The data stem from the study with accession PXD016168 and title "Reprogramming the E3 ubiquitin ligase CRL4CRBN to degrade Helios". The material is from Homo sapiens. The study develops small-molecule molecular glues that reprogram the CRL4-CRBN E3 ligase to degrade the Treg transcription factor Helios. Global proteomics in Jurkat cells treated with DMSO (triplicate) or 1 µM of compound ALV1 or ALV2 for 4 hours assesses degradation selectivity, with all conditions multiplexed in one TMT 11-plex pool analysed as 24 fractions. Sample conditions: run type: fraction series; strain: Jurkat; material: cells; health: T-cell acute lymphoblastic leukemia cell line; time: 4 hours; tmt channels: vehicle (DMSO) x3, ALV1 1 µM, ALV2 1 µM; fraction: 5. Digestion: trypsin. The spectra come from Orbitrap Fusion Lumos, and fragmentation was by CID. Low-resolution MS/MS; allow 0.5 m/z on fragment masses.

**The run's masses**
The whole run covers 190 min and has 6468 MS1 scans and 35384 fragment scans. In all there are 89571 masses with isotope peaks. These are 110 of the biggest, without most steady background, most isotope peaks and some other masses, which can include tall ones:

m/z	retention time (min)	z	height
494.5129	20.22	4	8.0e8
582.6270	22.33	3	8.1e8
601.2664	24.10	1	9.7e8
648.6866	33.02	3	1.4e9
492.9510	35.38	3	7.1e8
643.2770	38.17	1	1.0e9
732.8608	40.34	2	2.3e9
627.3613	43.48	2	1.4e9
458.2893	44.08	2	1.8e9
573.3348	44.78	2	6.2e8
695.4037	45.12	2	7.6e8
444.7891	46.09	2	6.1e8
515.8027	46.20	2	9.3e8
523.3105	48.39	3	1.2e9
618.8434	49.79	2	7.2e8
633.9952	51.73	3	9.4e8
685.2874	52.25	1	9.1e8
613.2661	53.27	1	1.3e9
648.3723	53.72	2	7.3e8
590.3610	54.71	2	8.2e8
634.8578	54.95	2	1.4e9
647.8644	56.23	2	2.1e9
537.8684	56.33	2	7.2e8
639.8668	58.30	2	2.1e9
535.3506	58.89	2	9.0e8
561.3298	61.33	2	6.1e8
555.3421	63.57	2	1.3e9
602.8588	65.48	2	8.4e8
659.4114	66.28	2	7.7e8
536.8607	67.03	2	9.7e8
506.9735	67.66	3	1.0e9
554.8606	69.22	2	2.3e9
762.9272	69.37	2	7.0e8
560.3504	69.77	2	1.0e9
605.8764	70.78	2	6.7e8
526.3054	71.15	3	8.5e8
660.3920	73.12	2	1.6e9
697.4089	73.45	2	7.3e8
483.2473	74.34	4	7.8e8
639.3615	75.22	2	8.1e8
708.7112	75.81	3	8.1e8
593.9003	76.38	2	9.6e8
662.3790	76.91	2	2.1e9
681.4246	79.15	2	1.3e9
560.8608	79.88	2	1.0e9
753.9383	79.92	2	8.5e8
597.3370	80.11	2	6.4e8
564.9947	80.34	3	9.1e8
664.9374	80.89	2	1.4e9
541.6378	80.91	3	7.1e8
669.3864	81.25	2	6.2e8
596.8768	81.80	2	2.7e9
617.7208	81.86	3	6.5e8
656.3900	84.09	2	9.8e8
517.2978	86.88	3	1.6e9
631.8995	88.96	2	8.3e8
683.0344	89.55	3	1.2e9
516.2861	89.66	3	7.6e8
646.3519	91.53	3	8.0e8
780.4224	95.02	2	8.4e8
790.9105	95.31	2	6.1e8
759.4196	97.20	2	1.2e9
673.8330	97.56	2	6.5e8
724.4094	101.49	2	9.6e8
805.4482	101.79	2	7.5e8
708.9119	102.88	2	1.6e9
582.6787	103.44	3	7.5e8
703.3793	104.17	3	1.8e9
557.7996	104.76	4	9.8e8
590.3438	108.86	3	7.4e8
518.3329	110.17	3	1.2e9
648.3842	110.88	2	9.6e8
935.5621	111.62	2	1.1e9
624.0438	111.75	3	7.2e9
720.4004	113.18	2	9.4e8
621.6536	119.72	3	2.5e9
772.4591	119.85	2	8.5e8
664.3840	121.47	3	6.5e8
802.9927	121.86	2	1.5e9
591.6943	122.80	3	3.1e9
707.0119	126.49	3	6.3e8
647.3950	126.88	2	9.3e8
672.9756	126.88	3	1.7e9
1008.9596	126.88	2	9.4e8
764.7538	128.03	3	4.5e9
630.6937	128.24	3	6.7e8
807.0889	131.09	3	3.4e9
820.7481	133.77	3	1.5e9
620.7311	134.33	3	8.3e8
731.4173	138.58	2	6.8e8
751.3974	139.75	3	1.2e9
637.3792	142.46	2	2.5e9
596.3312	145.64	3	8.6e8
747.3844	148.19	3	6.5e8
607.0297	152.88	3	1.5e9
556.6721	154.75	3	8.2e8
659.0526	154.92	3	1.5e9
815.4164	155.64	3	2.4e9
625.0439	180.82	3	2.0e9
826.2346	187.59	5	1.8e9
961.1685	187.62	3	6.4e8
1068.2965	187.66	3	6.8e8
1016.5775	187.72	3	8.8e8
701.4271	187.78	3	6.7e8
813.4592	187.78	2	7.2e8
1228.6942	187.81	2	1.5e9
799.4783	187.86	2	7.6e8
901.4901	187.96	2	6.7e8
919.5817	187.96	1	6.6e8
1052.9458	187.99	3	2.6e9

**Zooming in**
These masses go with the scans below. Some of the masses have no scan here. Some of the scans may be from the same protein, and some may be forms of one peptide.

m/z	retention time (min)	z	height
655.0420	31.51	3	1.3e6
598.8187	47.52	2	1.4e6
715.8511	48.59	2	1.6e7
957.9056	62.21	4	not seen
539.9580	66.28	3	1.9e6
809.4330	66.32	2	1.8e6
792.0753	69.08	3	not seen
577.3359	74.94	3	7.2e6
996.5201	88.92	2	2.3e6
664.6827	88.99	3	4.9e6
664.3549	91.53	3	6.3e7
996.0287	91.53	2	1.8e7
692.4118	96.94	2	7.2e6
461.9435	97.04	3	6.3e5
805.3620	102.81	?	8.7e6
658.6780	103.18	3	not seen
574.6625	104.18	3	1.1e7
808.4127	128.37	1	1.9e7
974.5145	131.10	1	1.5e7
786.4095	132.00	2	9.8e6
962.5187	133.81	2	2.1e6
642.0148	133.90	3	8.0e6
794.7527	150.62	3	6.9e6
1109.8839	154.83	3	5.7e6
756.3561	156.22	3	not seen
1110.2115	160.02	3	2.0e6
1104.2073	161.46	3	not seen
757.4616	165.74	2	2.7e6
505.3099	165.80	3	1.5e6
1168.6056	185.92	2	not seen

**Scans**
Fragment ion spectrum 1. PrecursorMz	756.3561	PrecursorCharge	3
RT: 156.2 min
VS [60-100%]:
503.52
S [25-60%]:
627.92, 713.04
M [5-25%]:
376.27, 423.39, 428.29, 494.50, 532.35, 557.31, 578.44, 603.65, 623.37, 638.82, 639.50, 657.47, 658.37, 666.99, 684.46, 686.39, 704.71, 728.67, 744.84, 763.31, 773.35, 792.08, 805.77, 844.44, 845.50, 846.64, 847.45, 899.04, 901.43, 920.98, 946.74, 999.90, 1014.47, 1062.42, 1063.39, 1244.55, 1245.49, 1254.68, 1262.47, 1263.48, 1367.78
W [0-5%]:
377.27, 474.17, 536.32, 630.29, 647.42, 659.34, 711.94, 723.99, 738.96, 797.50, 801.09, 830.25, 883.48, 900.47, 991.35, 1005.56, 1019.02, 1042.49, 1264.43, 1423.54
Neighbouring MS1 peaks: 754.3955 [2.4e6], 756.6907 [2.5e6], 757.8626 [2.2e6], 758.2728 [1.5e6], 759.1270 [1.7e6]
Rank 1: NEDLWDSMASIC[Carbamidomethyl]PTDGVK[TMT6plex], 99%
Marked peaks:
| m/z | ion |
|---|---|
| 503.52 | y7²⁺ |
| 603.65 | y9²⁺ |
| 376.27 | y1 |
| 1262.47 | b11 |
| 773.35 | b6 |
| 805.77 | y13²⁺ |
| 845.50 | y6 |
| 1245.49 | b11-NH3 |
| 423.39 | y6²⁺ |
| 946.74 | b17²⁺ or y15-NH3²⁺ |
| 658.37 | b5 |
| 532.35 | y3 |
| 1244.55 | b11-H2O |
| 1062.42 | b9 |
| 638.82 | y10²⁺ |
| 377.27 | y1 13C |
| 1005.56 | y7 |
| 647.42 | y4 |
| 738.96 | y12-H2O²⁺ |
| 711.94 | b12²⁺ |
| 659.34 | b5 13C |
| 991.35 | b8 |

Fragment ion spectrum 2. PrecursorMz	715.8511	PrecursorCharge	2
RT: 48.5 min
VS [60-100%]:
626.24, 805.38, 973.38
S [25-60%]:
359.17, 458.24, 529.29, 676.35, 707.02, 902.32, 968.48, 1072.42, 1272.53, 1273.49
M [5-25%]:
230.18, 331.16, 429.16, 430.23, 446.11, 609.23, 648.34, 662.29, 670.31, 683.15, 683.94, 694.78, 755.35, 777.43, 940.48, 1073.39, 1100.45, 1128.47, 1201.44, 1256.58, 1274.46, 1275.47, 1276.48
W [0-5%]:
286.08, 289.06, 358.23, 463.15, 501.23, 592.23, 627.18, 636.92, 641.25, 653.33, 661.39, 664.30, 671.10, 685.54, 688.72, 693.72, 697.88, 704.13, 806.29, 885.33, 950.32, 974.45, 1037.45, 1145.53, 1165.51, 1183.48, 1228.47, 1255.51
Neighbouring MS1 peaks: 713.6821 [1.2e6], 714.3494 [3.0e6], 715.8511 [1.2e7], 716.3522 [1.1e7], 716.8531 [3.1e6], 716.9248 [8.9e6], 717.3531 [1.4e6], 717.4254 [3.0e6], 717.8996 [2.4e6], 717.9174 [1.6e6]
Rank 1: [TMT6plex]-EVAFEYC[Carbamidomethyl]QR, 99%
Marked peaks:
| m/z | ion |
|---|---|
| 805.38 | b5 |
| 626.24 | y4 |
| 973.38 | y7 |
| 1072.42 | y8 |
| 359.17 | b1 |
| 968.48 | b6 |
| 707.02 | p-H2O²⁺ |
| 676.35 | b4 |
| 458.24 | b2 |
| 529.29 | b3 |
| 902.32 | y6 |
| 1128.47 | b7 |
| 1256.58 | b8 |
| 331.16 | a1 |
| 755.35 | y5 |
| 446.11 | y3-NH3 |
| 430.23 | a2 |
| 777.43 | a5 |
| 1073.39 | y8 13C |
| 940.48 | a6 |
| 1100.45 | a7 |
| 609.23 | y4-NH3 |
| 648.34 | a4 |
| 463.15 | y3 |
| 286.08 | y2-NH3 |
| 501.23 | a3 |
| 806.29 | b5 13C |
| 627.18 | y4 13C |
| 885.33 | y6-NH3 |
| 974.45 | y7 13C |

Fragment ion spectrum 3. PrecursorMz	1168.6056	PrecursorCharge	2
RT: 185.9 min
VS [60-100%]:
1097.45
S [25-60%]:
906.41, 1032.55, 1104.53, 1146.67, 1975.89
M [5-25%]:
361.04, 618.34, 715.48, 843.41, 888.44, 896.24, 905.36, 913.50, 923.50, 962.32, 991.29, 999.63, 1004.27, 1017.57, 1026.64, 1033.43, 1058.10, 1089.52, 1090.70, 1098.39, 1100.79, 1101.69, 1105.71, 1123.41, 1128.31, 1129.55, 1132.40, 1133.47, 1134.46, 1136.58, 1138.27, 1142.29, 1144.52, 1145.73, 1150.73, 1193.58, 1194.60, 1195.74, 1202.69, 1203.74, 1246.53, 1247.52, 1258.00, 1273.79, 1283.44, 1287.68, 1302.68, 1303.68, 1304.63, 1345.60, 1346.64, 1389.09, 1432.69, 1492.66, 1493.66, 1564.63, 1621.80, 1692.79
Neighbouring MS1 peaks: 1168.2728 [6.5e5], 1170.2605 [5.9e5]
Rank 1: [TMT6plex]-MPSVAQFVLTPSTEVC[Carbamidomethyl]SPR as its M+1 isotope, 60% or [TMT6plex]-MPSVAQ[Deamidated]FVLTPSTEVC[Carbamidomethyl]SPR, 30%
The 1 Da shift has two readings: isotope or deamidation.
Marked peaks under the best match:
| m/z | ion |
|---|---|
| 1032.55 | y9 |
| 1033.43 | y9 13C |
| 1133.47 | y10 |
| 896.24 | y16²⁺ |
| 1202.69 | b9 |
| 1346.64 | y12 13C |
| 1345.60 | y12 |
| 962.32 | a7 |
| 1492.66 | y13 |
| 1246.53 | y11 |
| 1134.46 | y10 13C |
| 361.04 | b1 |
| 1303.68 | b10 |
| 1089.52 | b8 |
| 715.48 | b5 |
| 843.41 | b6 |
| 1493.66 | y13 13C |
| 618.34 | y5 |

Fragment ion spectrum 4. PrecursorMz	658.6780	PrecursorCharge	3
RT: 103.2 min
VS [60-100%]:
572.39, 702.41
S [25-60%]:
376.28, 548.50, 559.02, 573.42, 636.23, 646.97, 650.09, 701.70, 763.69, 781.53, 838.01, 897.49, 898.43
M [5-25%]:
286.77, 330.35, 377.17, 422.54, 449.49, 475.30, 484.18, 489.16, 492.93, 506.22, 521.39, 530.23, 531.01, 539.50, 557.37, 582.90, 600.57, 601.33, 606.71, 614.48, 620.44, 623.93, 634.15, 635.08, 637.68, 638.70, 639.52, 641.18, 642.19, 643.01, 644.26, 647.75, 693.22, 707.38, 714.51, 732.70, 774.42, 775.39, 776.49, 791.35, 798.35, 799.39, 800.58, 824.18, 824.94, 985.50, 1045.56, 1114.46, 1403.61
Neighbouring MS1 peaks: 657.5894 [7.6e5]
Rank 1: [TMT6plex]-EWN[Ammonia-loss]GVVSESDSPVK[TMT6plex], 70%
Marked peaks:
| m/z | ion |
|---|---|
| 572.39 | y3 |
| 376.28 | y1 |
| 573.42 | y3 13C |
| 897.49 | b6 |
| 701.70 | b11²⁺ |
| 548.50 | b8-H2O²⁺ |
| 286.77 | y3²⁺ |
| 330.35 | y4²⁺ |
| 774.42 | y5 |
| 638.70 | y10²⁺ |
| 475.30 | y2 |
| 798.35 | b5 |
| 492.93 | b7²⁺ |
| 377.17 | y1 13C |
| 539.50 | y8²⁺ |
| 775.39 | y5 13C |
| 557.37 | b8²⁺ |

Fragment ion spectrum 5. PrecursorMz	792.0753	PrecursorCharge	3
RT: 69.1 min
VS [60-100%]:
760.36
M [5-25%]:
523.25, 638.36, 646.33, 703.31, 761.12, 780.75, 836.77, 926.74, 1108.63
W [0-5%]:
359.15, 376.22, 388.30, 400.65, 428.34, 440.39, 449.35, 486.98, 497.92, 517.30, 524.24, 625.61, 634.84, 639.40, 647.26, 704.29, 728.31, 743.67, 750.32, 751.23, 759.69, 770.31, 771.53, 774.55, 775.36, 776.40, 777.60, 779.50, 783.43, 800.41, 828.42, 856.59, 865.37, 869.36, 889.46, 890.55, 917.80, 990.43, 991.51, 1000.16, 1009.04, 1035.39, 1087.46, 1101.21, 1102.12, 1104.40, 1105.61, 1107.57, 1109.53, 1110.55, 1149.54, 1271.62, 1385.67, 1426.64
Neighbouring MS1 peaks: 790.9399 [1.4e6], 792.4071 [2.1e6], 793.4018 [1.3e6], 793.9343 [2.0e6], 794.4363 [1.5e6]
Rank 1: [TMT6plex]-ESAEGPPPLYNTNHDFK[TMT6plex], 99%
Marked peaks:
| m/z | ion |
|---|---|
| 703.31 | b5 |
| 523.25 | y2 |
| 638.36 | y3 |
| 646.33 | b4 |
| 704.29 | b5 13C |
| 775.36 | y4 |
| 1107.57 | b9 |
| 889.46 | y5 |
| 524.24 | y2 13C |
| 376.22 | y1 |
| 890.55 | y5 13C |
| 647.26 | b4 13C |
| 639.40 | y3 13C |

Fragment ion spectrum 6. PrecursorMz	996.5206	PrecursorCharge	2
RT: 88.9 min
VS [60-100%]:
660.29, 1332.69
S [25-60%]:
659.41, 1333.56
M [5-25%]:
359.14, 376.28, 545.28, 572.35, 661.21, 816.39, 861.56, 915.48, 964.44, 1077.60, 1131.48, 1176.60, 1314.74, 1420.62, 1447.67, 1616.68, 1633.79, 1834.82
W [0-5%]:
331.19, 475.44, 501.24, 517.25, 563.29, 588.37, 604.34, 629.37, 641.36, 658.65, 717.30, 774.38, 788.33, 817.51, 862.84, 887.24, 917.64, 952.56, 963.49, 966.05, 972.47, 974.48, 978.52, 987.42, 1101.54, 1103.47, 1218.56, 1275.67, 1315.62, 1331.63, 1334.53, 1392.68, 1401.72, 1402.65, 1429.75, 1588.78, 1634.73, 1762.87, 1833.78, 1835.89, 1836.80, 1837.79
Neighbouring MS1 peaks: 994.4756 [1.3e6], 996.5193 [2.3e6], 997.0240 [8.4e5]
Rank 1: [TMT6plex]-EWN[Deamidated]GVVSESDSPVK[TMT6plex], 99%
Marked peaks:
| m/z | ion |
|---|---|
| 1332.69 | y11 |
| 660.29 | b3 |
| 659.41 | y4 |
| 1447.67 | y12 |
| 1077.60 | y8 |
| 376.28 | y1 |
| 572.35 | y3 |
| 915.48 | b6 |
| 861.56 | y6 |
| 1616.68 | b13 |
| 1176.60 | y9 |
| 545.28 | b2 |
| 1420.62 | b11 |
| 359.14 | b1 |
| 661.21 | b3 13C |
| 1131.48 | b8 |
| 816.39 | b5 |
| 1633.79 | y13 |
| 1314.74 | y11-H2O |
| 987.42 | p-H2O²⁺ |
| 717.30 | b4 |
| 788.33 | a5 |
| 774.38 | y5 |
| 331.19 | a1 |
| 1218.56 | b9 |
| 517.25 | a2 |
| 1429.75 | y12-H2O |
| 972.47 | y7-H2O |
| 1634.73 | y13 13C |

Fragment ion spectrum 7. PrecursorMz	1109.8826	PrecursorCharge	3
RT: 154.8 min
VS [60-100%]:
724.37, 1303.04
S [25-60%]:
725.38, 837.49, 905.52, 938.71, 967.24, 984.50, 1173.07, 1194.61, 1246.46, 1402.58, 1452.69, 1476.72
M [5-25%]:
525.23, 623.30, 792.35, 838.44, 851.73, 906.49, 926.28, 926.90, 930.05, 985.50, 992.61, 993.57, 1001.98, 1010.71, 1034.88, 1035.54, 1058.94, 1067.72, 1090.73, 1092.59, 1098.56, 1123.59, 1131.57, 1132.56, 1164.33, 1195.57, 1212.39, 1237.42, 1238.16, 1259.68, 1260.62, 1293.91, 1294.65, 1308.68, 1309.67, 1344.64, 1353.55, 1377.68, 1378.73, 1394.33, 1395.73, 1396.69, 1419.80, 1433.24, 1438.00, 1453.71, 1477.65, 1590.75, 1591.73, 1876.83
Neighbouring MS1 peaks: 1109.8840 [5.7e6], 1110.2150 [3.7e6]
Rank 1: [TMT6plex]-HSAPGLLSMANSGPSTNGC[Carbamidomethyl]QFFITC[Carbamidomethyl]SK[TMT6plex], 99%
Marked peaks:
| m/z | ion |
|---|---|
| 1303.04 | b23²⁺ |
| 724.37 | y4 |
| 967.24 | y15²⁺ |
| 1246.46 | b22²⁺ |
| 938.71 | y14²⁺ |
| 837.49 | y5 |
| 1402.58 | y24²⁺ |
| 984.50 | y6 |
| 1476.72 | y10 |
| 1194.61 | b10 |
| 905.52 | b7 |
| 1452.69 | b13 |
| 725.38 | y4 13C |
| 1590.75 | y11 |
| 1477.65 | y10 13C |
| 1308.68 | b11 |
| 525.23 | b3 |
| 1010.71 | y16²⁺ |
| 1067.72 | y17²⁺ |
| 1453.71 | b13 13C |
| 1131.57 | y7 |
| 1591.73 | y11 13C |
| 1259.68 | y8 |
| 1309.67 | b11 13C |
| 985.50 | y6 13C |
| 623.30 | y3 |
| 1378.73 | b12-NH3 |
| 1395.73 | b12 |
| 1212.39 | y20²⁺ |
| 838.44 | y5 13C |
| 926.90 | b17²⁺ |
| 1433.24 | b25²⁺ |
| 1353.55 | y23²⁺ or b24²⁺ |
| 992.61 | b8 |
| 1195.57 | b10 13C |
| 906.49 | b7 13C |
| 792.35 | b6 |
| 1123.59 | b9 |
| 1034.88 | b19²⁺ |
| 1419.80 | y9 |
| 1260.62 | y8 13C |
| 1132.56 | y7 13C |
| 1377.68 | b12-H2O |
| 1438.00 | y25²⁺ |

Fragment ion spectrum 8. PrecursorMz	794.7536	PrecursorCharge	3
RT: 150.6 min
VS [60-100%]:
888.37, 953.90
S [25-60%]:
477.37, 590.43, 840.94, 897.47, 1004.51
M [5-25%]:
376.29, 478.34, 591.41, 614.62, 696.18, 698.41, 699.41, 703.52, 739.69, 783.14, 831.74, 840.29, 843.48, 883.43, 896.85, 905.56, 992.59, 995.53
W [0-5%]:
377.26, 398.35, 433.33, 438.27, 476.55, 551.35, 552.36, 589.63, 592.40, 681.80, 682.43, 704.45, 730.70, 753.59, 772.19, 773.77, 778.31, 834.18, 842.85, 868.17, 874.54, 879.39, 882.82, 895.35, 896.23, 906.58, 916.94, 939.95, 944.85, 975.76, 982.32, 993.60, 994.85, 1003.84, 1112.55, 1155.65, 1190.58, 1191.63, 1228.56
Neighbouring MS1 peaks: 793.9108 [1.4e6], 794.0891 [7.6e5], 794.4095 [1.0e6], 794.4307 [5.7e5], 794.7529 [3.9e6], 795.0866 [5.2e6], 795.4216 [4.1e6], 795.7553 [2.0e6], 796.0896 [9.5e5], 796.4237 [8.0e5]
Rank 1: [TMT6plex]-AHIFPMADDYSDSLITK[TMT6plex], 99%
Marked peaks:
| m/z | ion |
|---|---|
| 953.90 | b15²⁺ |
| 477.37 | y2 |
| 590.43 | y3 |
| 591.41 | y3 13C |
| 376.29 | y1 |
| 614.62 | b9²⁺ |
| 478.34 | y2 13C |
| 698.41 | b4 |
| 696.18 | b10²⁺ |
| 896.85 | b14²⁺ |
| 739.69 | b11²⁺ |
| 840.29 | b13²⁺ |
| 703.52 | y4 |
| 699.41 | b4 13C |
| 992.59 | y7 |
| 905.56 | y6 |
| 551.35 | b3 |
| 993.60 | y7 13C |
| 704.45 | y4 13C |
| 842.85 | y13²⁺ |
| 906.58 | y6 13C |
| 377.26 | y1 13C |
| 916.94 | y14²⁺ |
| 1112.55 | b8 |
| 552.36 | b3 13C |
| 1155.65 | y8 |

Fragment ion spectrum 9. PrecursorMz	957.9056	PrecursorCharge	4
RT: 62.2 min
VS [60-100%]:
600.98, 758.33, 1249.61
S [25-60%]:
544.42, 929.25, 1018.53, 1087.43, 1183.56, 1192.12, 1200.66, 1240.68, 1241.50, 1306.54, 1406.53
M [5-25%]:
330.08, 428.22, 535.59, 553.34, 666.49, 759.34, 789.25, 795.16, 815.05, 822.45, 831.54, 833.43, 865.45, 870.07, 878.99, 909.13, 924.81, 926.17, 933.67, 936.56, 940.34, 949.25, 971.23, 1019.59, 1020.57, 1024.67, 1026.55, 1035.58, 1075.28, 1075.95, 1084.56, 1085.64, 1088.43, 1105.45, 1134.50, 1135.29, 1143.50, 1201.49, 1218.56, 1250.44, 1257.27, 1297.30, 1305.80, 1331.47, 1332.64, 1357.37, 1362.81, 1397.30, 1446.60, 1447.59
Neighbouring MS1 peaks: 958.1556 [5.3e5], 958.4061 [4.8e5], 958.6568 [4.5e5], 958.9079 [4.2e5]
Rank 1: [TMT6plex]-DPDSNPYSLLDNTES[Phospho]DQTADTDASESHHSTNR, 40% or [TMT6plex]-DPDSNPYSLLDNTESDQTADTDASESHHS[Phospho]TNR, 15% or [TMT6plex]-DPDSNPYSLLDNTESDQTADTDASES[Phospho]HHSTNR, 15% or [TMT6plex]-DPDSNPYSLLDNTESDQTADTDAS[Phospho]ESHHSTNR, 5%
The peaks do not settle the modification site.
Marked peaks under the best match:
| m/z | ion |
|---|---|
| 1249.61 | y22²⁺ |
| 758.33 | b5 |
| 1192.12 | y21²⁺ |
| 1200.66 | y22-H3PO4²⁺ or b9-H2O |
| 1240.68 | y11 |
| 1241.50 | y11 13C |
| 1406.53 | y25²⁺ |
| 1087.43 | b8-H2O |
| 1018.53 | b7 |
| 1218.56 | b9 |
| 759.34 | b5 13C |
| 1024.67 | y27³⁺ |
| 933.67 | p-H3PO4⁴⁺ |
| 1035.58 | y19-H3PO4²⁺ |
| 936.56 | y17²⁺ |
| 1257.27 | y23-H3PO4²⁺ |
| 815.05 | y15²⁺ |
| 1105.45 | b8 |
| 833.43 | y22³⁺ |
| 1362.81 | y24²⁺ |
| 1088.43 | b8-H2O 13C |
| 1446.60 | b11 |
| 1135.29 | y20²⁺ |
| 1084.56 | y19²⁺ |
| 1447.59 | b11 13C |
| 878.99 | y16²⁺ |
| 1357.37 | y25-H3PO4²⁺ |
| 795.16 | y21³⁺ |

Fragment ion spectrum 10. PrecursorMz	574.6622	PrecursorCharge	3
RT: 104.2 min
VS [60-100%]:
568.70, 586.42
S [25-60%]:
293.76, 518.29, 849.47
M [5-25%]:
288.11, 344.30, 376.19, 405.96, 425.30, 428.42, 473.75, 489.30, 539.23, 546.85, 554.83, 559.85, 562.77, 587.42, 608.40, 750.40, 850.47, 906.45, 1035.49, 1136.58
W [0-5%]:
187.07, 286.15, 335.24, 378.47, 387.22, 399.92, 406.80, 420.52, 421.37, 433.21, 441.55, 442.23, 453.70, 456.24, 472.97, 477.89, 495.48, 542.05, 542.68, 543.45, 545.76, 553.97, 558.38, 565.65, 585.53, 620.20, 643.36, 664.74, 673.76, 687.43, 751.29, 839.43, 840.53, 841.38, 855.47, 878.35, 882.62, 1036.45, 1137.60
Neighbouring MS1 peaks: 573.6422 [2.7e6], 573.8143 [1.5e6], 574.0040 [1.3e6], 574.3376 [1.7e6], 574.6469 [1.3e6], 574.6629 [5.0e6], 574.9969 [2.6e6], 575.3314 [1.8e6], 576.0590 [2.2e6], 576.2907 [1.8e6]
Rank 1: [TMT6plex]-DEYLVGETPIK[TMT6plex], 99%
Marked peaks:
| m/z | ion |
|---|---|
| 586.42 | y3 |
| 518.29 | b7²⁺ |
| 293.76 | y3²⁺ |
| 849.47 | b5 |
| 376.19 | y1 |
| 1136.58 | b8 |
| 750.40 | b4 |
| 428.42 | y6-H2O²⁺ |
| 344.30 | y4²⁺ |
| 489.30 | y2 |
| 608.40 | b9-H2O²⁺ |
| 425.30 | b5²⁺ |
| 587.42 | y3 13C |
| 1035.49 | b7 |
| 906.45 | b6 |
| 850.47 | b5 13C |
| 453.70 | b6²⁺ |
| 687.43 | y4 |
| 456.24 | b2-H2O |
| 543.45 | y8²⁺ |
| 1137.60 | b8 13C |
| 855.47 | y6-H2O |
| 751.29 | b4 13C |
| 1036.45 | b7 13C |

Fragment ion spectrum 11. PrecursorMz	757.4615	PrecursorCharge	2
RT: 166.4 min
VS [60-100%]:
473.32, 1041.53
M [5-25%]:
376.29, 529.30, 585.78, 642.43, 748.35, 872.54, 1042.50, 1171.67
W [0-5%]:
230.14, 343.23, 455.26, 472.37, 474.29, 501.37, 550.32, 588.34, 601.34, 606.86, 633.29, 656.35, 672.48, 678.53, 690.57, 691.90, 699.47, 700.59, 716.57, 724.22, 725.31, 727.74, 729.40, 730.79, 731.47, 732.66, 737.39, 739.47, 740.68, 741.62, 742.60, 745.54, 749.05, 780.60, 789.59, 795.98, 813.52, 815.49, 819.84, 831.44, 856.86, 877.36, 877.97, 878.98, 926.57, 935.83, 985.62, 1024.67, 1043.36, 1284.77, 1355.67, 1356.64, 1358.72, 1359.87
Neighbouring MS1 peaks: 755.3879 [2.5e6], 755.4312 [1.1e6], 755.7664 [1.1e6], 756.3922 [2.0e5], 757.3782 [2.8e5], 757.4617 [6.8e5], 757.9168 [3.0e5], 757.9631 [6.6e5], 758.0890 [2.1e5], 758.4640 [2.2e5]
Rank 1: [TMT6plex]-LWIGNLDPK[TMT6plex], 99%
Marked peaks:
| m/z | ion |
|---|---|
| 1041.53 | b7 |
| 473.32 | y2 |
| 642.43 | b3 |
| 872.54 | y6 |
| 529.30 | b2 |
| 376.29 | y1 |
| 1171.67 | y8 |
| 1042.50 | b7 13C |
| 926.57 | b6 |
| 343.23 | b1 |
| 985.62 | y7 |
| 699.47 | b4 |
| 813.52 | b5 |
| 588.34 | y3 |
| 1024.67 | b7-NH3 |
| 474.29 | y2 13C |

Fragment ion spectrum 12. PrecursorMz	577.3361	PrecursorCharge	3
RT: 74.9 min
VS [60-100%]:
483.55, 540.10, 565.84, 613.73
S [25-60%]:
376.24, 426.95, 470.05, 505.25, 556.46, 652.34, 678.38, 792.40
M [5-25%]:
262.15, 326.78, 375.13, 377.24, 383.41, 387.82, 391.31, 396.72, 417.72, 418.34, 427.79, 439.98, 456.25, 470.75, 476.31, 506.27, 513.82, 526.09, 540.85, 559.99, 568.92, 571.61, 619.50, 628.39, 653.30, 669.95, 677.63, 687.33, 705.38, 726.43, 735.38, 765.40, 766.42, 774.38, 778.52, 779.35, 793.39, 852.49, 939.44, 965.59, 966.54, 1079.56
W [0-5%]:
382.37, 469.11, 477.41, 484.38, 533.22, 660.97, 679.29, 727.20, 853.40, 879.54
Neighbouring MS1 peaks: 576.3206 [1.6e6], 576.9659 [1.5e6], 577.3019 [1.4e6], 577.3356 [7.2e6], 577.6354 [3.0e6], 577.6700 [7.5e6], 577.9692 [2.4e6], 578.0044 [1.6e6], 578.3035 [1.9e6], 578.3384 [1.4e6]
Rank 1: [TMT6plex]-IHAETALLM[Oxidation]EK[TMT6plex], 99%
Marked peaks:
| m/z | ion |
|---|---|
| 483.55 | b7²⁺ |
| 540.10 | b8²⁺ |
| 613.73 | b9²⁺ |
| 652.34 | y3 |
| 426.95 | b6²⁺ |
| 505.25 | y2 |
| 376.24 | y1 |
| 653.30 | y3 13C |
| 506.27 | y2 13C |
| 383.41 | y4²⁺ |
| 765.40 | y4 |
| 526.09 | y7²⁺ |
| 326.78 | y3²⁺ |
| 439.98 | y5²⁺ |
| 571.61 | p-H2O³⁺ |
| 417.72 | b6-H2O²⁺ |
| 377.24 | y1 13C |
| 965.59 | b7 |
| 391.31 | b5²⁺ |
| 852.49 | b6 |
| 533.22 | b3-H2O |

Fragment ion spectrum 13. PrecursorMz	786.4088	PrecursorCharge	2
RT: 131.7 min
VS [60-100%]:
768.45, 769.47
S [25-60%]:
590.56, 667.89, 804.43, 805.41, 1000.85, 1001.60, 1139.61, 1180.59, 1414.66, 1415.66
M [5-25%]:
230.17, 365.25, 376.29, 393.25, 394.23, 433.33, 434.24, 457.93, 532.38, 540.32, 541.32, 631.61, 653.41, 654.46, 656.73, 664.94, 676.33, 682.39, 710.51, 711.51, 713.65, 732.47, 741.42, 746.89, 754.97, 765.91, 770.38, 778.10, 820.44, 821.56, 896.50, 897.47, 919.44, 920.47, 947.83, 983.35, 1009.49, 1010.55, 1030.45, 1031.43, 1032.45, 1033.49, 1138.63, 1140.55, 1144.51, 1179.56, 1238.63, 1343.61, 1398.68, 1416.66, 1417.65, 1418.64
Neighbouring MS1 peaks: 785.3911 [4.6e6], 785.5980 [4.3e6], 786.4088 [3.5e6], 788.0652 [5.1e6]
Rank 1: [TMT6plex]-YFLDQIEVC[Carbamidomethyl]R, 99%
Marked peaks:
| m/z | ion |
|---|---|
| 768.45 | b4 |
| 590.56 | y9²⁺ |
| 804.43 | y6 |
| 1179.56 | y9 |
| 434.24 | y3 |
| 393.25 | b1 |
| 540.32 | b2 |
| 1138.63 | b7 |
| 896.50 | b5 |
| 1032.45 | y8 |
| 919.44 | y7 |
| 653.41 | b3 |
| 1009.49 | b6 |
| 676.33 | y5 |
| 365.25 | a1 |

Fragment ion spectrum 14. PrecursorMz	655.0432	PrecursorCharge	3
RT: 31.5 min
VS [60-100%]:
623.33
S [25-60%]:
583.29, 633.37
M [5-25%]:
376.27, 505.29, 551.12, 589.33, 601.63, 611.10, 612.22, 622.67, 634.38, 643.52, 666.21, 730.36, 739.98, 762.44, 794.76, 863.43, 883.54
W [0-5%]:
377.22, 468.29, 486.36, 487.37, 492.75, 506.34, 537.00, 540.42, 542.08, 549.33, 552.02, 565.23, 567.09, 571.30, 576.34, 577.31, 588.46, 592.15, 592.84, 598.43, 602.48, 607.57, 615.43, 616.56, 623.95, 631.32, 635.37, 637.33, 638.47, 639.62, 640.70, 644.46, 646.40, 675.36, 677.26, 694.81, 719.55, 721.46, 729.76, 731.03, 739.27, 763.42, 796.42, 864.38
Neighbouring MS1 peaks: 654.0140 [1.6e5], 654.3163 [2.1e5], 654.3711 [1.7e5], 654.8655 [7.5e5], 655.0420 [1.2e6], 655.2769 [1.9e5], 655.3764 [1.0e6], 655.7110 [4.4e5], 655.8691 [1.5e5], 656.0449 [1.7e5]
Rank 1: VVSSIEQK[TMT6plex]TEGAEK[TMT6plex], 99%
Marked peaks:
| m/z | ion |
|---|---|
| 633.37 | y4 |
| 583.29 | y12-H2O³⁺ or y12-NH3³⁺ |
| 551.12 | b8²⁺ |
| 589.33 | y12³⁺ |
| 505.29 | y2 |
| 730.36 | b12²⁺ or y9-H2O²⁺ |
| 376.27 | y1 |
| 863.43 | y6 |
| 762.44 | y5 |
| 576.34 | y3 |
| 506.34 | y2 13C |
| 763.42 | y5 13C |
| 377.22 | y1 13C |
| 486.36 | b5 |

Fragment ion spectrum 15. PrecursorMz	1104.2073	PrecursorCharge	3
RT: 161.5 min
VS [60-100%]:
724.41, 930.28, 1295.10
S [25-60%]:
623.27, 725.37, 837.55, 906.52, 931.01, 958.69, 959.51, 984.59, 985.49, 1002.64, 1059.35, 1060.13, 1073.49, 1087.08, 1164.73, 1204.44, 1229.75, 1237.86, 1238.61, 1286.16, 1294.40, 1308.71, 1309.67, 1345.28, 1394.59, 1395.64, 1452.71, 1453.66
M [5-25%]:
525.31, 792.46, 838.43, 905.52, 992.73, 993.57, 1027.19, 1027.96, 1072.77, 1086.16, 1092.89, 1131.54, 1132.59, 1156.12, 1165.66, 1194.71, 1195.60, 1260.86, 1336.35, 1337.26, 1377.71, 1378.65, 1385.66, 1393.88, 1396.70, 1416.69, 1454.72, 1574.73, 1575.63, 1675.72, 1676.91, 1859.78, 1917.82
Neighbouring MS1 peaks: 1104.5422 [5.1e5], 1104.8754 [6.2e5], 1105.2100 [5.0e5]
Rank 1: [TMT6plex]-HSAPGLLSMANSGPSTN[Ammonia-loss]GC[Carbamidomethyl]QFFITC[Carbamidomethyl]SK[TMT6plex], 45% or [TMT6plex]-HSAPGLLSMANSGPSTNGC[Carbamidomethyl]Q[Ammonia-loss]FFITC[Carbamidomethyl]SK[TMT6plex], 20%
The peaks do not settle the modification site.
Marked peaks under the best match:
| m/z | ion |
|---|---|
| 930.28 | y14²⁺ |
| 724.41 | y4 |
| 958.69 | y15²⁺ |
| 1294.40 | b23²⁺ |
| 984.59 | y6 |
| 837.55 | y5 |
| 1345.28 | y23²⁺ |
| 725.37 | y4 13C |
| 1237.86 | b22²⁺ |
| 985.49 | y6 13C |
| 1059.35 | y17²⁺ |
| 623.27 | y3 |
| 1308.71 | b11 |
| 1453.66 | b13 13C |
| 1452.71 | b13 |
| 1378.65 | b12-NH3 |
| 838.43 | y5 13C |
| 1194.71 | b10 |
| 525.31 | b3 |
| 1131.54 | y7 |
| 792.46 | b6 |
| 1377.71 | b12-H2O |
| 1393.88 | y24²⁺ |
| 905.52 | b7 |
| 992.73 | b8 |

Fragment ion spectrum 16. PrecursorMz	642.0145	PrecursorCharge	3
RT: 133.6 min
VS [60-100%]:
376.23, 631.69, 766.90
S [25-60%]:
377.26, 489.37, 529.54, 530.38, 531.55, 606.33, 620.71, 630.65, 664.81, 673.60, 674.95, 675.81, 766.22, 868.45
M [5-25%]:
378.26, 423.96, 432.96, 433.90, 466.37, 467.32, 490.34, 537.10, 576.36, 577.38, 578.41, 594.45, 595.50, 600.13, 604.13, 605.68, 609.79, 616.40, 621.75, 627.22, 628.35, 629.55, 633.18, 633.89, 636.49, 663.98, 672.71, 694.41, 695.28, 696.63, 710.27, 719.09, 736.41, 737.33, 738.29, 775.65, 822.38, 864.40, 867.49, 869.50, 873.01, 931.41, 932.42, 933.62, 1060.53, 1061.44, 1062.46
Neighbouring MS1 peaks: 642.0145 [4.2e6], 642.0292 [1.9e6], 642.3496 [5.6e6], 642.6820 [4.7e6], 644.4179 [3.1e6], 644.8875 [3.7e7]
Rank 1: [TMT6plex]-LSC[Carbamidomethyl]LDLEQC[Carbamidomethyl]SLK[TMT6plex], 85%
Marked peaks:
| m/z | ion |
|---|---|
| 376.23 | y1 |
| 377.26 | y1 13C |
| 674.95 | b9²⁺ |
| 489.37 | y2 |
| 576.36 | y3 |
| 466.37 | b6²⁺ |
| 736.41 | y4 |
| 432.96 | y5²⁺ |
| 931.41 | b6 |
| 864.40 | y5 |
| 1060.53 | b7 |
| 932.42 | b6 13C |

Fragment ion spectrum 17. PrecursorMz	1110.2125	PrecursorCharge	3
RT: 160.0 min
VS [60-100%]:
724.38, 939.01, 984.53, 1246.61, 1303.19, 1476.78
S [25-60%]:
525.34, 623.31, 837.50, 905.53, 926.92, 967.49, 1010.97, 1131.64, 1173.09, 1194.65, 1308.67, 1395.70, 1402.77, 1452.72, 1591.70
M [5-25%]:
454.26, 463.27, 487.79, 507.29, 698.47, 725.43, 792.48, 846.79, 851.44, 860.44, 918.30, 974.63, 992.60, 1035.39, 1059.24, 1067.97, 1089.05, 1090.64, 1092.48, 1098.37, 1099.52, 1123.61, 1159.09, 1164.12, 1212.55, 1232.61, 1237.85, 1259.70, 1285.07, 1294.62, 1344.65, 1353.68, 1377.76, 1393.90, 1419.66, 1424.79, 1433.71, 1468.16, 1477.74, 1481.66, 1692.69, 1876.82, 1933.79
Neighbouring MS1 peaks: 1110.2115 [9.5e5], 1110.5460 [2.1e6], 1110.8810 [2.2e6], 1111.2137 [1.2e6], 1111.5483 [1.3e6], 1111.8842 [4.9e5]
Compared with scan 7, this peptide measures about 0.99 Da heavier. Shared peaks include that scan's y9, y10, y14²⁺, y15²⁺, y16²⁺, y17²⁺, y20²⁺ and y24²⁺.
Rank 1: [TMT6plex]-HSAPGLLSMANSGPSTN[Deamidated]GC[Carbamidomethyl]QFFITC[Carbamidomethyl]SK[TMT6plex], 98%
Marked peaks:
| m/z | ion |
|---|---|
| 1303.19 | b23²⁺ |
| 724.38 | y4 |
| 1246.61 | b22²⁺ |
| 939.01 | y14²⁺ |
| 1476.78 | y10 |
| 984.53 | y6 |
| 837.50 | y5 |
| 967.49 | y15²⁺ |
| 1173.09 | b21²⁺ |
| 1452.72 | b13 |
| 1131.64 | y7 |
| 1308.67 | b11 |
| 1010.97 | y16²⁺ |
| 1402.77 | y24²⁺ |
| 1194.65 | b10 |
| 905.53 | b7 |
| 1591.70 | y11 |
| 926.92 | b17²⁺ |
| 525.34 | b3 |
| 1395.70 | b12 |
| 623.31 | y3 |
| 1353.68 | b24²⁺ |
| 1259.70 | y8 |
| 1377.76 | b12-H2O |
| 1344.65 | b24-H2O²⁺ |
| 1067.97 | y17²⁺ |
| 1477.74 | y10 13C |
| 792.48 | b6 |
| 1123.61 | b9 |
| 992.60 | b8 |
| 1212.55 | y20²⁺ |
| 1933.79 | y15 |
| 1393.90 | y24-H2O²⁺ |
| 1876.82 | y14 |
| 1692.69 | y12 |
| 1433.71 | b25²⁺ |
| 1164.12 | b21-H2O²⁺ |
| 860.44 | b16-H2O²⁺ |
| 698.47 | b12²⁺ |
| 1419.66 | y9 |
| 463.27 | y2 |
| 1035.39 | b19²⁺ |
| 1424.79 | b25-H2O²⁺ or a13 |
| 454.26 | b2 |
| 974.63 | b8-H2O |
| 1090.64 | b20-H2O²⁺ |
| 1468.16 | b26-H2O²⁺ |
| 1099.52 | b20²⁺ |
| 725.43 | y4 13C |
| 1481.66 | y26²⁺ |
| 507.29 | b3-H2O |

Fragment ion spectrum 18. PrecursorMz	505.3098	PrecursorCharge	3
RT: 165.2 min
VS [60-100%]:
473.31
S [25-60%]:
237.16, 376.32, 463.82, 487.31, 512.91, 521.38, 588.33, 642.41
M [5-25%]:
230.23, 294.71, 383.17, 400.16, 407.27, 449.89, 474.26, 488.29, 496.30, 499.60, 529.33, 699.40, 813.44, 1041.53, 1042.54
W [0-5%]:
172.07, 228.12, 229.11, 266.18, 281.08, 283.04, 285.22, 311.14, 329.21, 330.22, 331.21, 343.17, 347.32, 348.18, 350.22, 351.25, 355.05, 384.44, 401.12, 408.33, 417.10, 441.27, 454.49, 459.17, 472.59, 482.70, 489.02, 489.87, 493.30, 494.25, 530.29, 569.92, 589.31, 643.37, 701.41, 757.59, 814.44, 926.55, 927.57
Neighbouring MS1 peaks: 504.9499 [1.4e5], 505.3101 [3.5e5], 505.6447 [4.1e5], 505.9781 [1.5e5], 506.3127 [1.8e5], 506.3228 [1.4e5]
Same neutral mass as scan 11, at another charge. The peaks in common include that scan's b3, b4, b5, b6, b7, y1, y2 and y3.
Rank 1: [TMT6plex]-LWIGNLDPK[TMT6plex], 99%
Marked peaks:
| m/z | ion |
|---|---|
| 473.31 | y2 |
| 463.82 | b6²⁺ |
| 237.16 | y2²⁺ |
| 521.38 | b7²⁺ |
| 642.41 | b3 |
| 588.33 | y3 |
| 376.32 | y1 |
| 813.44 | b5 |
| 1041.53 | b7 |
| 499.60 | p-H2O³⁺ |
| 529.33 | b2 |
| 407.27 | b5²⁺ |
| 474.26 | y2 13C |
| 294.71 | y3²⁺ |
| 699.40 | b4 |
| 1042.54 | b7 13C |
| 343.17 | b1 |
| 926.55 | b6 |
| 643.37 | b3 13C |
| 814.44 | b5 13C |
| 351.25 | y4²⁺ |
| 589.31 | y3 13C |
| 350.22 | b4²⁺ |
| 569.92 | b8²⁺ |
| 530.29 | b2 13C |
| 701.41 | y4 |
| 927.57 | b6 13C |

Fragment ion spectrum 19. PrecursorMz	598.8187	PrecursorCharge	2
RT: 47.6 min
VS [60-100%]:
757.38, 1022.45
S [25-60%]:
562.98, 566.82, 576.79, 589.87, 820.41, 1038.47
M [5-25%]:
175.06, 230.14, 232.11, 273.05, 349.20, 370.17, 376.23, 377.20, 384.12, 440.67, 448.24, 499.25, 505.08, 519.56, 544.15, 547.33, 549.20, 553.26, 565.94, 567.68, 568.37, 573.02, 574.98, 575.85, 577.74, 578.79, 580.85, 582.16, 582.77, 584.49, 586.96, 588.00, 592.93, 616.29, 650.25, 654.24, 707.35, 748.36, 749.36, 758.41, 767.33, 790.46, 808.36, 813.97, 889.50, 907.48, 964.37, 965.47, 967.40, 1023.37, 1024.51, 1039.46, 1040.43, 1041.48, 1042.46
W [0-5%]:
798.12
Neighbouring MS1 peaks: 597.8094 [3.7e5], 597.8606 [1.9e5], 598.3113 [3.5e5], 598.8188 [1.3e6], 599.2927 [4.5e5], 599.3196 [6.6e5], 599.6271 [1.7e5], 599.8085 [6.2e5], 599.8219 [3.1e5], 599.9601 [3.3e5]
Rank 1: [TMT6plex]-FAVC[Carbamidomethyl]TVDR, 99%
Marked peaks:
| m/z | ion |
|---|---|
| 1022.45 | b7 |
| 589.87 | p-H2O²⁺ |
| 820.41 | y7 |
| 547.33 | b3 |
| 907.48 | b6 |
| 448.24 | b2 |
| 377.20 | b1 |
| 808.36 | b5 |
| 749.36 | y6 |
| 707.35 | b4 |
| 175.06 | y1 |
| 650.25 | y5 |
| 1023.37 | b7 13C |
| 349.20 | a1 |
| 790.46 | b5-H2O |
| 889.50 | b6-H2O |
| 273.05 | y2-NH3 |

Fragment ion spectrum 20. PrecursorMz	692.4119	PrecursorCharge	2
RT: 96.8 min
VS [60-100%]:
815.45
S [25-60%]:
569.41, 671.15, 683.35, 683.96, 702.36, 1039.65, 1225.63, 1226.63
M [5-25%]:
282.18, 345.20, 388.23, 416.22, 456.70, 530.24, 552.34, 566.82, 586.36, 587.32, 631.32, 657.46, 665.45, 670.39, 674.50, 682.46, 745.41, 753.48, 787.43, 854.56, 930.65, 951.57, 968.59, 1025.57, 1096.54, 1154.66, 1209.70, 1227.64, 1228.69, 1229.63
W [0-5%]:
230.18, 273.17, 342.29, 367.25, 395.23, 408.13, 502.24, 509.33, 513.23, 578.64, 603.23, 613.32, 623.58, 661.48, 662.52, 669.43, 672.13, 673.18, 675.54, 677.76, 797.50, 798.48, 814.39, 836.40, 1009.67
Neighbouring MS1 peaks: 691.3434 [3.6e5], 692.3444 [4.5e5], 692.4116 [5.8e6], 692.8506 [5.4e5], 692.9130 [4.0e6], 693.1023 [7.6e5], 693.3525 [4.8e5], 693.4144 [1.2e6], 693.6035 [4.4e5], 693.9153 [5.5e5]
Rank 1: [TMT6plex]-DANTALPLALR, 99%
Marked peaks:
| m/z | ion |
|---|---|
| 815.45 | b6 |
| 1039.65 | y10 |
| 702.36 | b5 |
| 569.41 | y5 |
| 683.35 | p-H2O²⁺ |
| 345.20 | b1 |
| 1209.70 | b10 |
| 968.59 | y9 |
| 1096.54 | b9 |
| 753.48 | y7 |
| 631.32 | b4 |
| 854.56 | y8 |
| 552.34 | y5-NH3 |
| 1025.57 | b8 |
| 530.24 | b3 |
| 682.46 | y6 |
| 416.22 | b2 |
| 787.43 | a6 |
| 951.57 | y9-NH3 |
| 665.45 | y6-NH3 |
| 388.23 | a2 |
| 603.23 | a4 |
| 502.24 | a3 |
| 513.23 | b3-NH3 |
| 797.50 | b6-H2O |
| 613.32 | b4-H2O |

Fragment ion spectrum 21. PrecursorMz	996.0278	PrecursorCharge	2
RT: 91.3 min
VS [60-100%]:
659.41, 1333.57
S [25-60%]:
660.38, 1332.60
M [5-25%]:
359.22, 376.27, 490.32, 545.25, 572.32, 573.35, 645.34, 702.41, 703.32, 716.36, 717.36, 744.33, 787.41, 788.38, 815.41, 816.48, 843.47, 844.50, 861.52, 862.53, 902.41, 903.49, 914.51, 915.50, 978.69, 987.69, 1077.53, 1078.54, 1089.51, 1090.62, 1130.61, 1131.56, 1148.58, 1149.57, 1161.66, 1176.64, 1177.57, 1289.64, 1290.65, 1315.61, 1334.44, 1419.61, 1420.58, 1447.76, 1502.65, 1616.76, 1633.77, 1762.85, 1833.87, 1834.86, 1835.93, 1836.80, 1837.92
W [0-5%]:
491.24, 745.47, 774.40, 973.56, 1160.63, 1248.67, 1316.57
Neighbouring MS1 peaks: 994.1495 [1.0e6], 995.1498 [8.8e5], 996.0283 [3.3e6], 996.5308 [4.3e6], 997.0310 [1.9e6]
Relative to scan 6, this peptide measures about 0.99 Da lighter. Shared peaks include scan 6's b2, y1, y3, y4, y5, y6, y8 and y9.
Rank 1: [TMT6plex]-EWNGVVSESDSPVK[TMT6plex], 99%
Marked peaks:
| m/z | ion |
|---|---|
| 659.41 | y4 |
| 1332.60 | b10 or y11 |
| 660.38 | y4 13C |
| 815.41 | b5 |
| 1077.53 | y8 |
| 914.51 | b6 |
| 572.32 | y3 |
| 376.27 | y1 |
| 861.52 | y6 |
| 1176.64 | y9 |
| 716.36 | b4 |
| 843.47 | y6-H2O |
| 545.25 | b2 |
| 573.35 | y3 13C |
| 787.41 | a5 |
| 1130.61 | b8 |
| 717.36 | b4 13C |
| 1419.61 | b11 |
| 774.40 | y5 |

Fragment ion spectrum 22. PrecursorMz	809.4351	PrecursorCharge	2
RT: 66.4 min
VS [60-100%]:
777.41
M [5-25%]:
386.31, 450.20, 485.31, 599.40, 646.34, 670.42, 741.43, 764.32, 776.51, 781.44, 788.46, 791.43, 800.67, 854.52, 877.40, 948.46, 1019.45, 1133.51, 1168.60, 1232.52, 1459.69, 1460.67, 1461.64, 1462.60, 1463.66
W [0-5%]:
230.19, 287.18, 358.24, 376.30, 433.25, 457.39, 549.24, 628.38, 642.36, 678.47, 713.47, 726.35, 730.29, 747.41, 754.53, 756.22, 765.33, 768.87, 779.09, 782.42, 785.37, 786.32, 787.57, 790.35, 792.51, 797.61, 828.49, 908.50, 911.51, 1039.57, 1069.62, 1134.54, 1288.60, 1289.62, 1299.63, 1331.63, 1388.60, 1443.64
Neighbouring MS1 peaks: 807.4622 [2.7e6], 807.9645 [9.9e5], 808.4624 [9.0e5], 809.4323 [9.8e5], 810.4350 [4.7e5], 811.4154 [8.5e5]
Rank 1: [TMT6plex]-GVVNAALGQEMGSR, 99%
Marked peaks:
| m/z | ion |
|---|---|
| 800.67 | p-H2O²⁺ |
| 1133.51 | y11 |
| 741.43 | b6 |
| 1232.52 | y12 |
| 854.52 | b7 |
| 764.32 | y7 |
| 1168.60 | b10 |
| 948.46 | y9 |
| 670.42 | b5 |
| 485.31 | b3 |
| 386.31 | b2 |
| 599.40 | b4 |
| 450.20 | y4 |
| 1019.45 | y10 |
| 877.40 | y8 |
| 765.33 | y7 13C |
| 1039.57 | b9 |
| 358.24 | a2 |
| 287.18 | b1 |
| 911.51 | b8 |
| 1443.64 | b13 |
| 1331.63 | y13 |
| 1299.63 | b11 |
| 1134.54 | y11 13C |
| 642.36 | a5 |
| 457.39 | a3 |
| 713.47 | a6 |

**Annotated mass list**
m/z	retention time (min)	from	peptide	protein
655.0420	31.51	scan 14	VVSSIEQK[TMT6plex]TEGAEK[TMT6plex]	YWHAZ
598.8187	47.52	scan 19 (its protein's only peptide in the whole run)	[TMT6plex]-FAVC[Carbamidomethyl]TVDR	IFT172 (rests on one peptide)
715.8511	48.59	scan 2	[TMT6plex]-EVAFEYC[Carbamidomethyl]QR	AP5Z1
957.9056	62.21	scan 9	[TMT6plex]-DPDSNPYSLLDNTES[Phospho]DQTADTDASESHHSTNR (only a guess)	FXR1, if the peptide is right
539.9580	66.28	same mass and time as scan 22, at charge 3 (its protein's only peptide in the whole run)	[TMT6plex]-GVVNAALGQEMGSR	IFT56 (rests on one peptide)
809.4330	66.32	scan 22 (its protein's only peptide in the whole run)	[TMT6plex]-GVVNAALGQEMGSR	IFT56 (rests on one peptide)
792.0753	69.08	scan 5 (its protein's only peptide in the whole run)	[TMT6plex]-ESAEGPPPLYNTNHDFK[TMT6plex]	FOXJ2 (rests on one peptide)
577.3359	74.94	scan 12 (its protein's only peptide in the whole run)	[TMT6plex]-IHAETALLM[Oxidation]EK[TMT6plex]	USP8 (rests on one peptide)
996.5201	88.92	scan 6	[TMT6plex]-EWN[Deamidated]GVVSESDSPVK[TMT6plex]	LIG1
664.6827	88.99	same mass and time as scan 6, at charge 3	[TMT6plex]-EWN[Deamidated]GVVSESDSPVK[TMT6plex]	LIG1
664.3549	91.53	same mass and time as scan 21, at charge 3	[TMT6plex]-EWNGVVSESDSPVK[TMT6plex]	LIG1
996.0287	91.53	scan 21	[TMT6plex]-EWNGVVSESDSPVK[TMT6plex]	LIG1
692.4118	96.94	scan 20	[TMT6plex]-DANTALPLALR	AP5Z1
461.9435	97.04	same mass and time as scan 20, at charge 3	[TMT6plex]-DANTALPLALR	AP5Z1
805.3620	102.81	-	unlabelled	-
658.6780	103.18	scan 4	[TMT6plex]-EWN[Ammonia-loss]GVVSESDSPVK[TMT6plex] (uncertain)	LIG1, if the peptide is right
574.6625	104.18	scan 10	[TMT6plex]-DEYLVGETPIK[TMT6plex]	PIK3CG
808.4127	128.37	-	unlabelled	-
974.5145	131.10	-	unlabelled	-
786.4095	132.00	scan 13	[TMT6plex]-YFLDQIEVC[Carbamidomethyl]R	PIK3CG
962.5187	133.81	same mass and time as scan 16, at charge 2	[TMT6plex]-LSC[Carbamidomethyl]LDLEQC[Carbamidomethyl]SLK[TMT6plex]	MALT1
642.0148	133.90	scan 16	[TMT6plex]-LSC[Carbamidomethyl]LDLEQC[Carbamidomethyl]SLK[TMT6plex]	MALT1
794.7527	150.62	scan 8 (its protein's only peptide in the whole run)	[TMT6plex]-AHIFPMADDYSDSLITK[TMT6plex]	ALAS1 (rests on one peptide)
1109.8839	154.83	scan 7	[TMT6plex]-HSAPGLLSMANSGPSTNGC[Carbamidomethyl]QFFITC[Carbamidomethyl]SK[TMT6plex]	PPIH
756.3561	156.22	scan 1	NEDLWDSMASIC[Carbamidomethyl]PTDGVK[TMT6plex]	ERAP1
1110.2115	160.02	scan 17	[TMT6plex]-HSAPGLLSMANSGPSTN[Deamidated]GC[Carbamidomethyl]QFFITC[Carbamidomethyl]SK[TMT6plex]	PPIH
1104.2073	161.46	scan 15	[TMT6plex]-HSAPGLLSMANSGPSTN[Ammonia-loss]GC[Carbamidomethyl]QFFITC[Carbamidomethyl]SK[TMT6plex] (only a guess)	PPIH, if the peptide is right
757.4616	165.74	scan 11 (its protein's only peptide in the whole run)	[TMT6plex]-LWIGNLDPK[TMT6plex]	RBM18 (rests on one peptide)
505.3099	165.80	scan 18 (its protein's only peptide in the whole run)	[TMT6plex]-LWIGNLDPK[TMT6plex]	RBM18 (rests on one peptide)
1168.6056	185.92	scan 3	[TMT6plex]-MPSVAQFVLTPSTEVC[Carbamidomethyl]SPR as its M+1 isotope (uncertain)	AP5Z1

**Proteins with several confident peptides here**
- Scans 2, 3 and 20: 3 peptides of AP-5 complex subunit zeta-1 (AP5Z1, O43299). These scans cover residues 295-303, 760-778 and 782-792 of its 807 residues.
- Scans 10 and 13: 2 peptides of Phosphatidylinositol 4,5-bisphosphate 3-kinase catalytic subunit gamma isoform (PIK3CG, P48736). These scans cover residues 278-288 and 1067-1076 of its 1102 residues.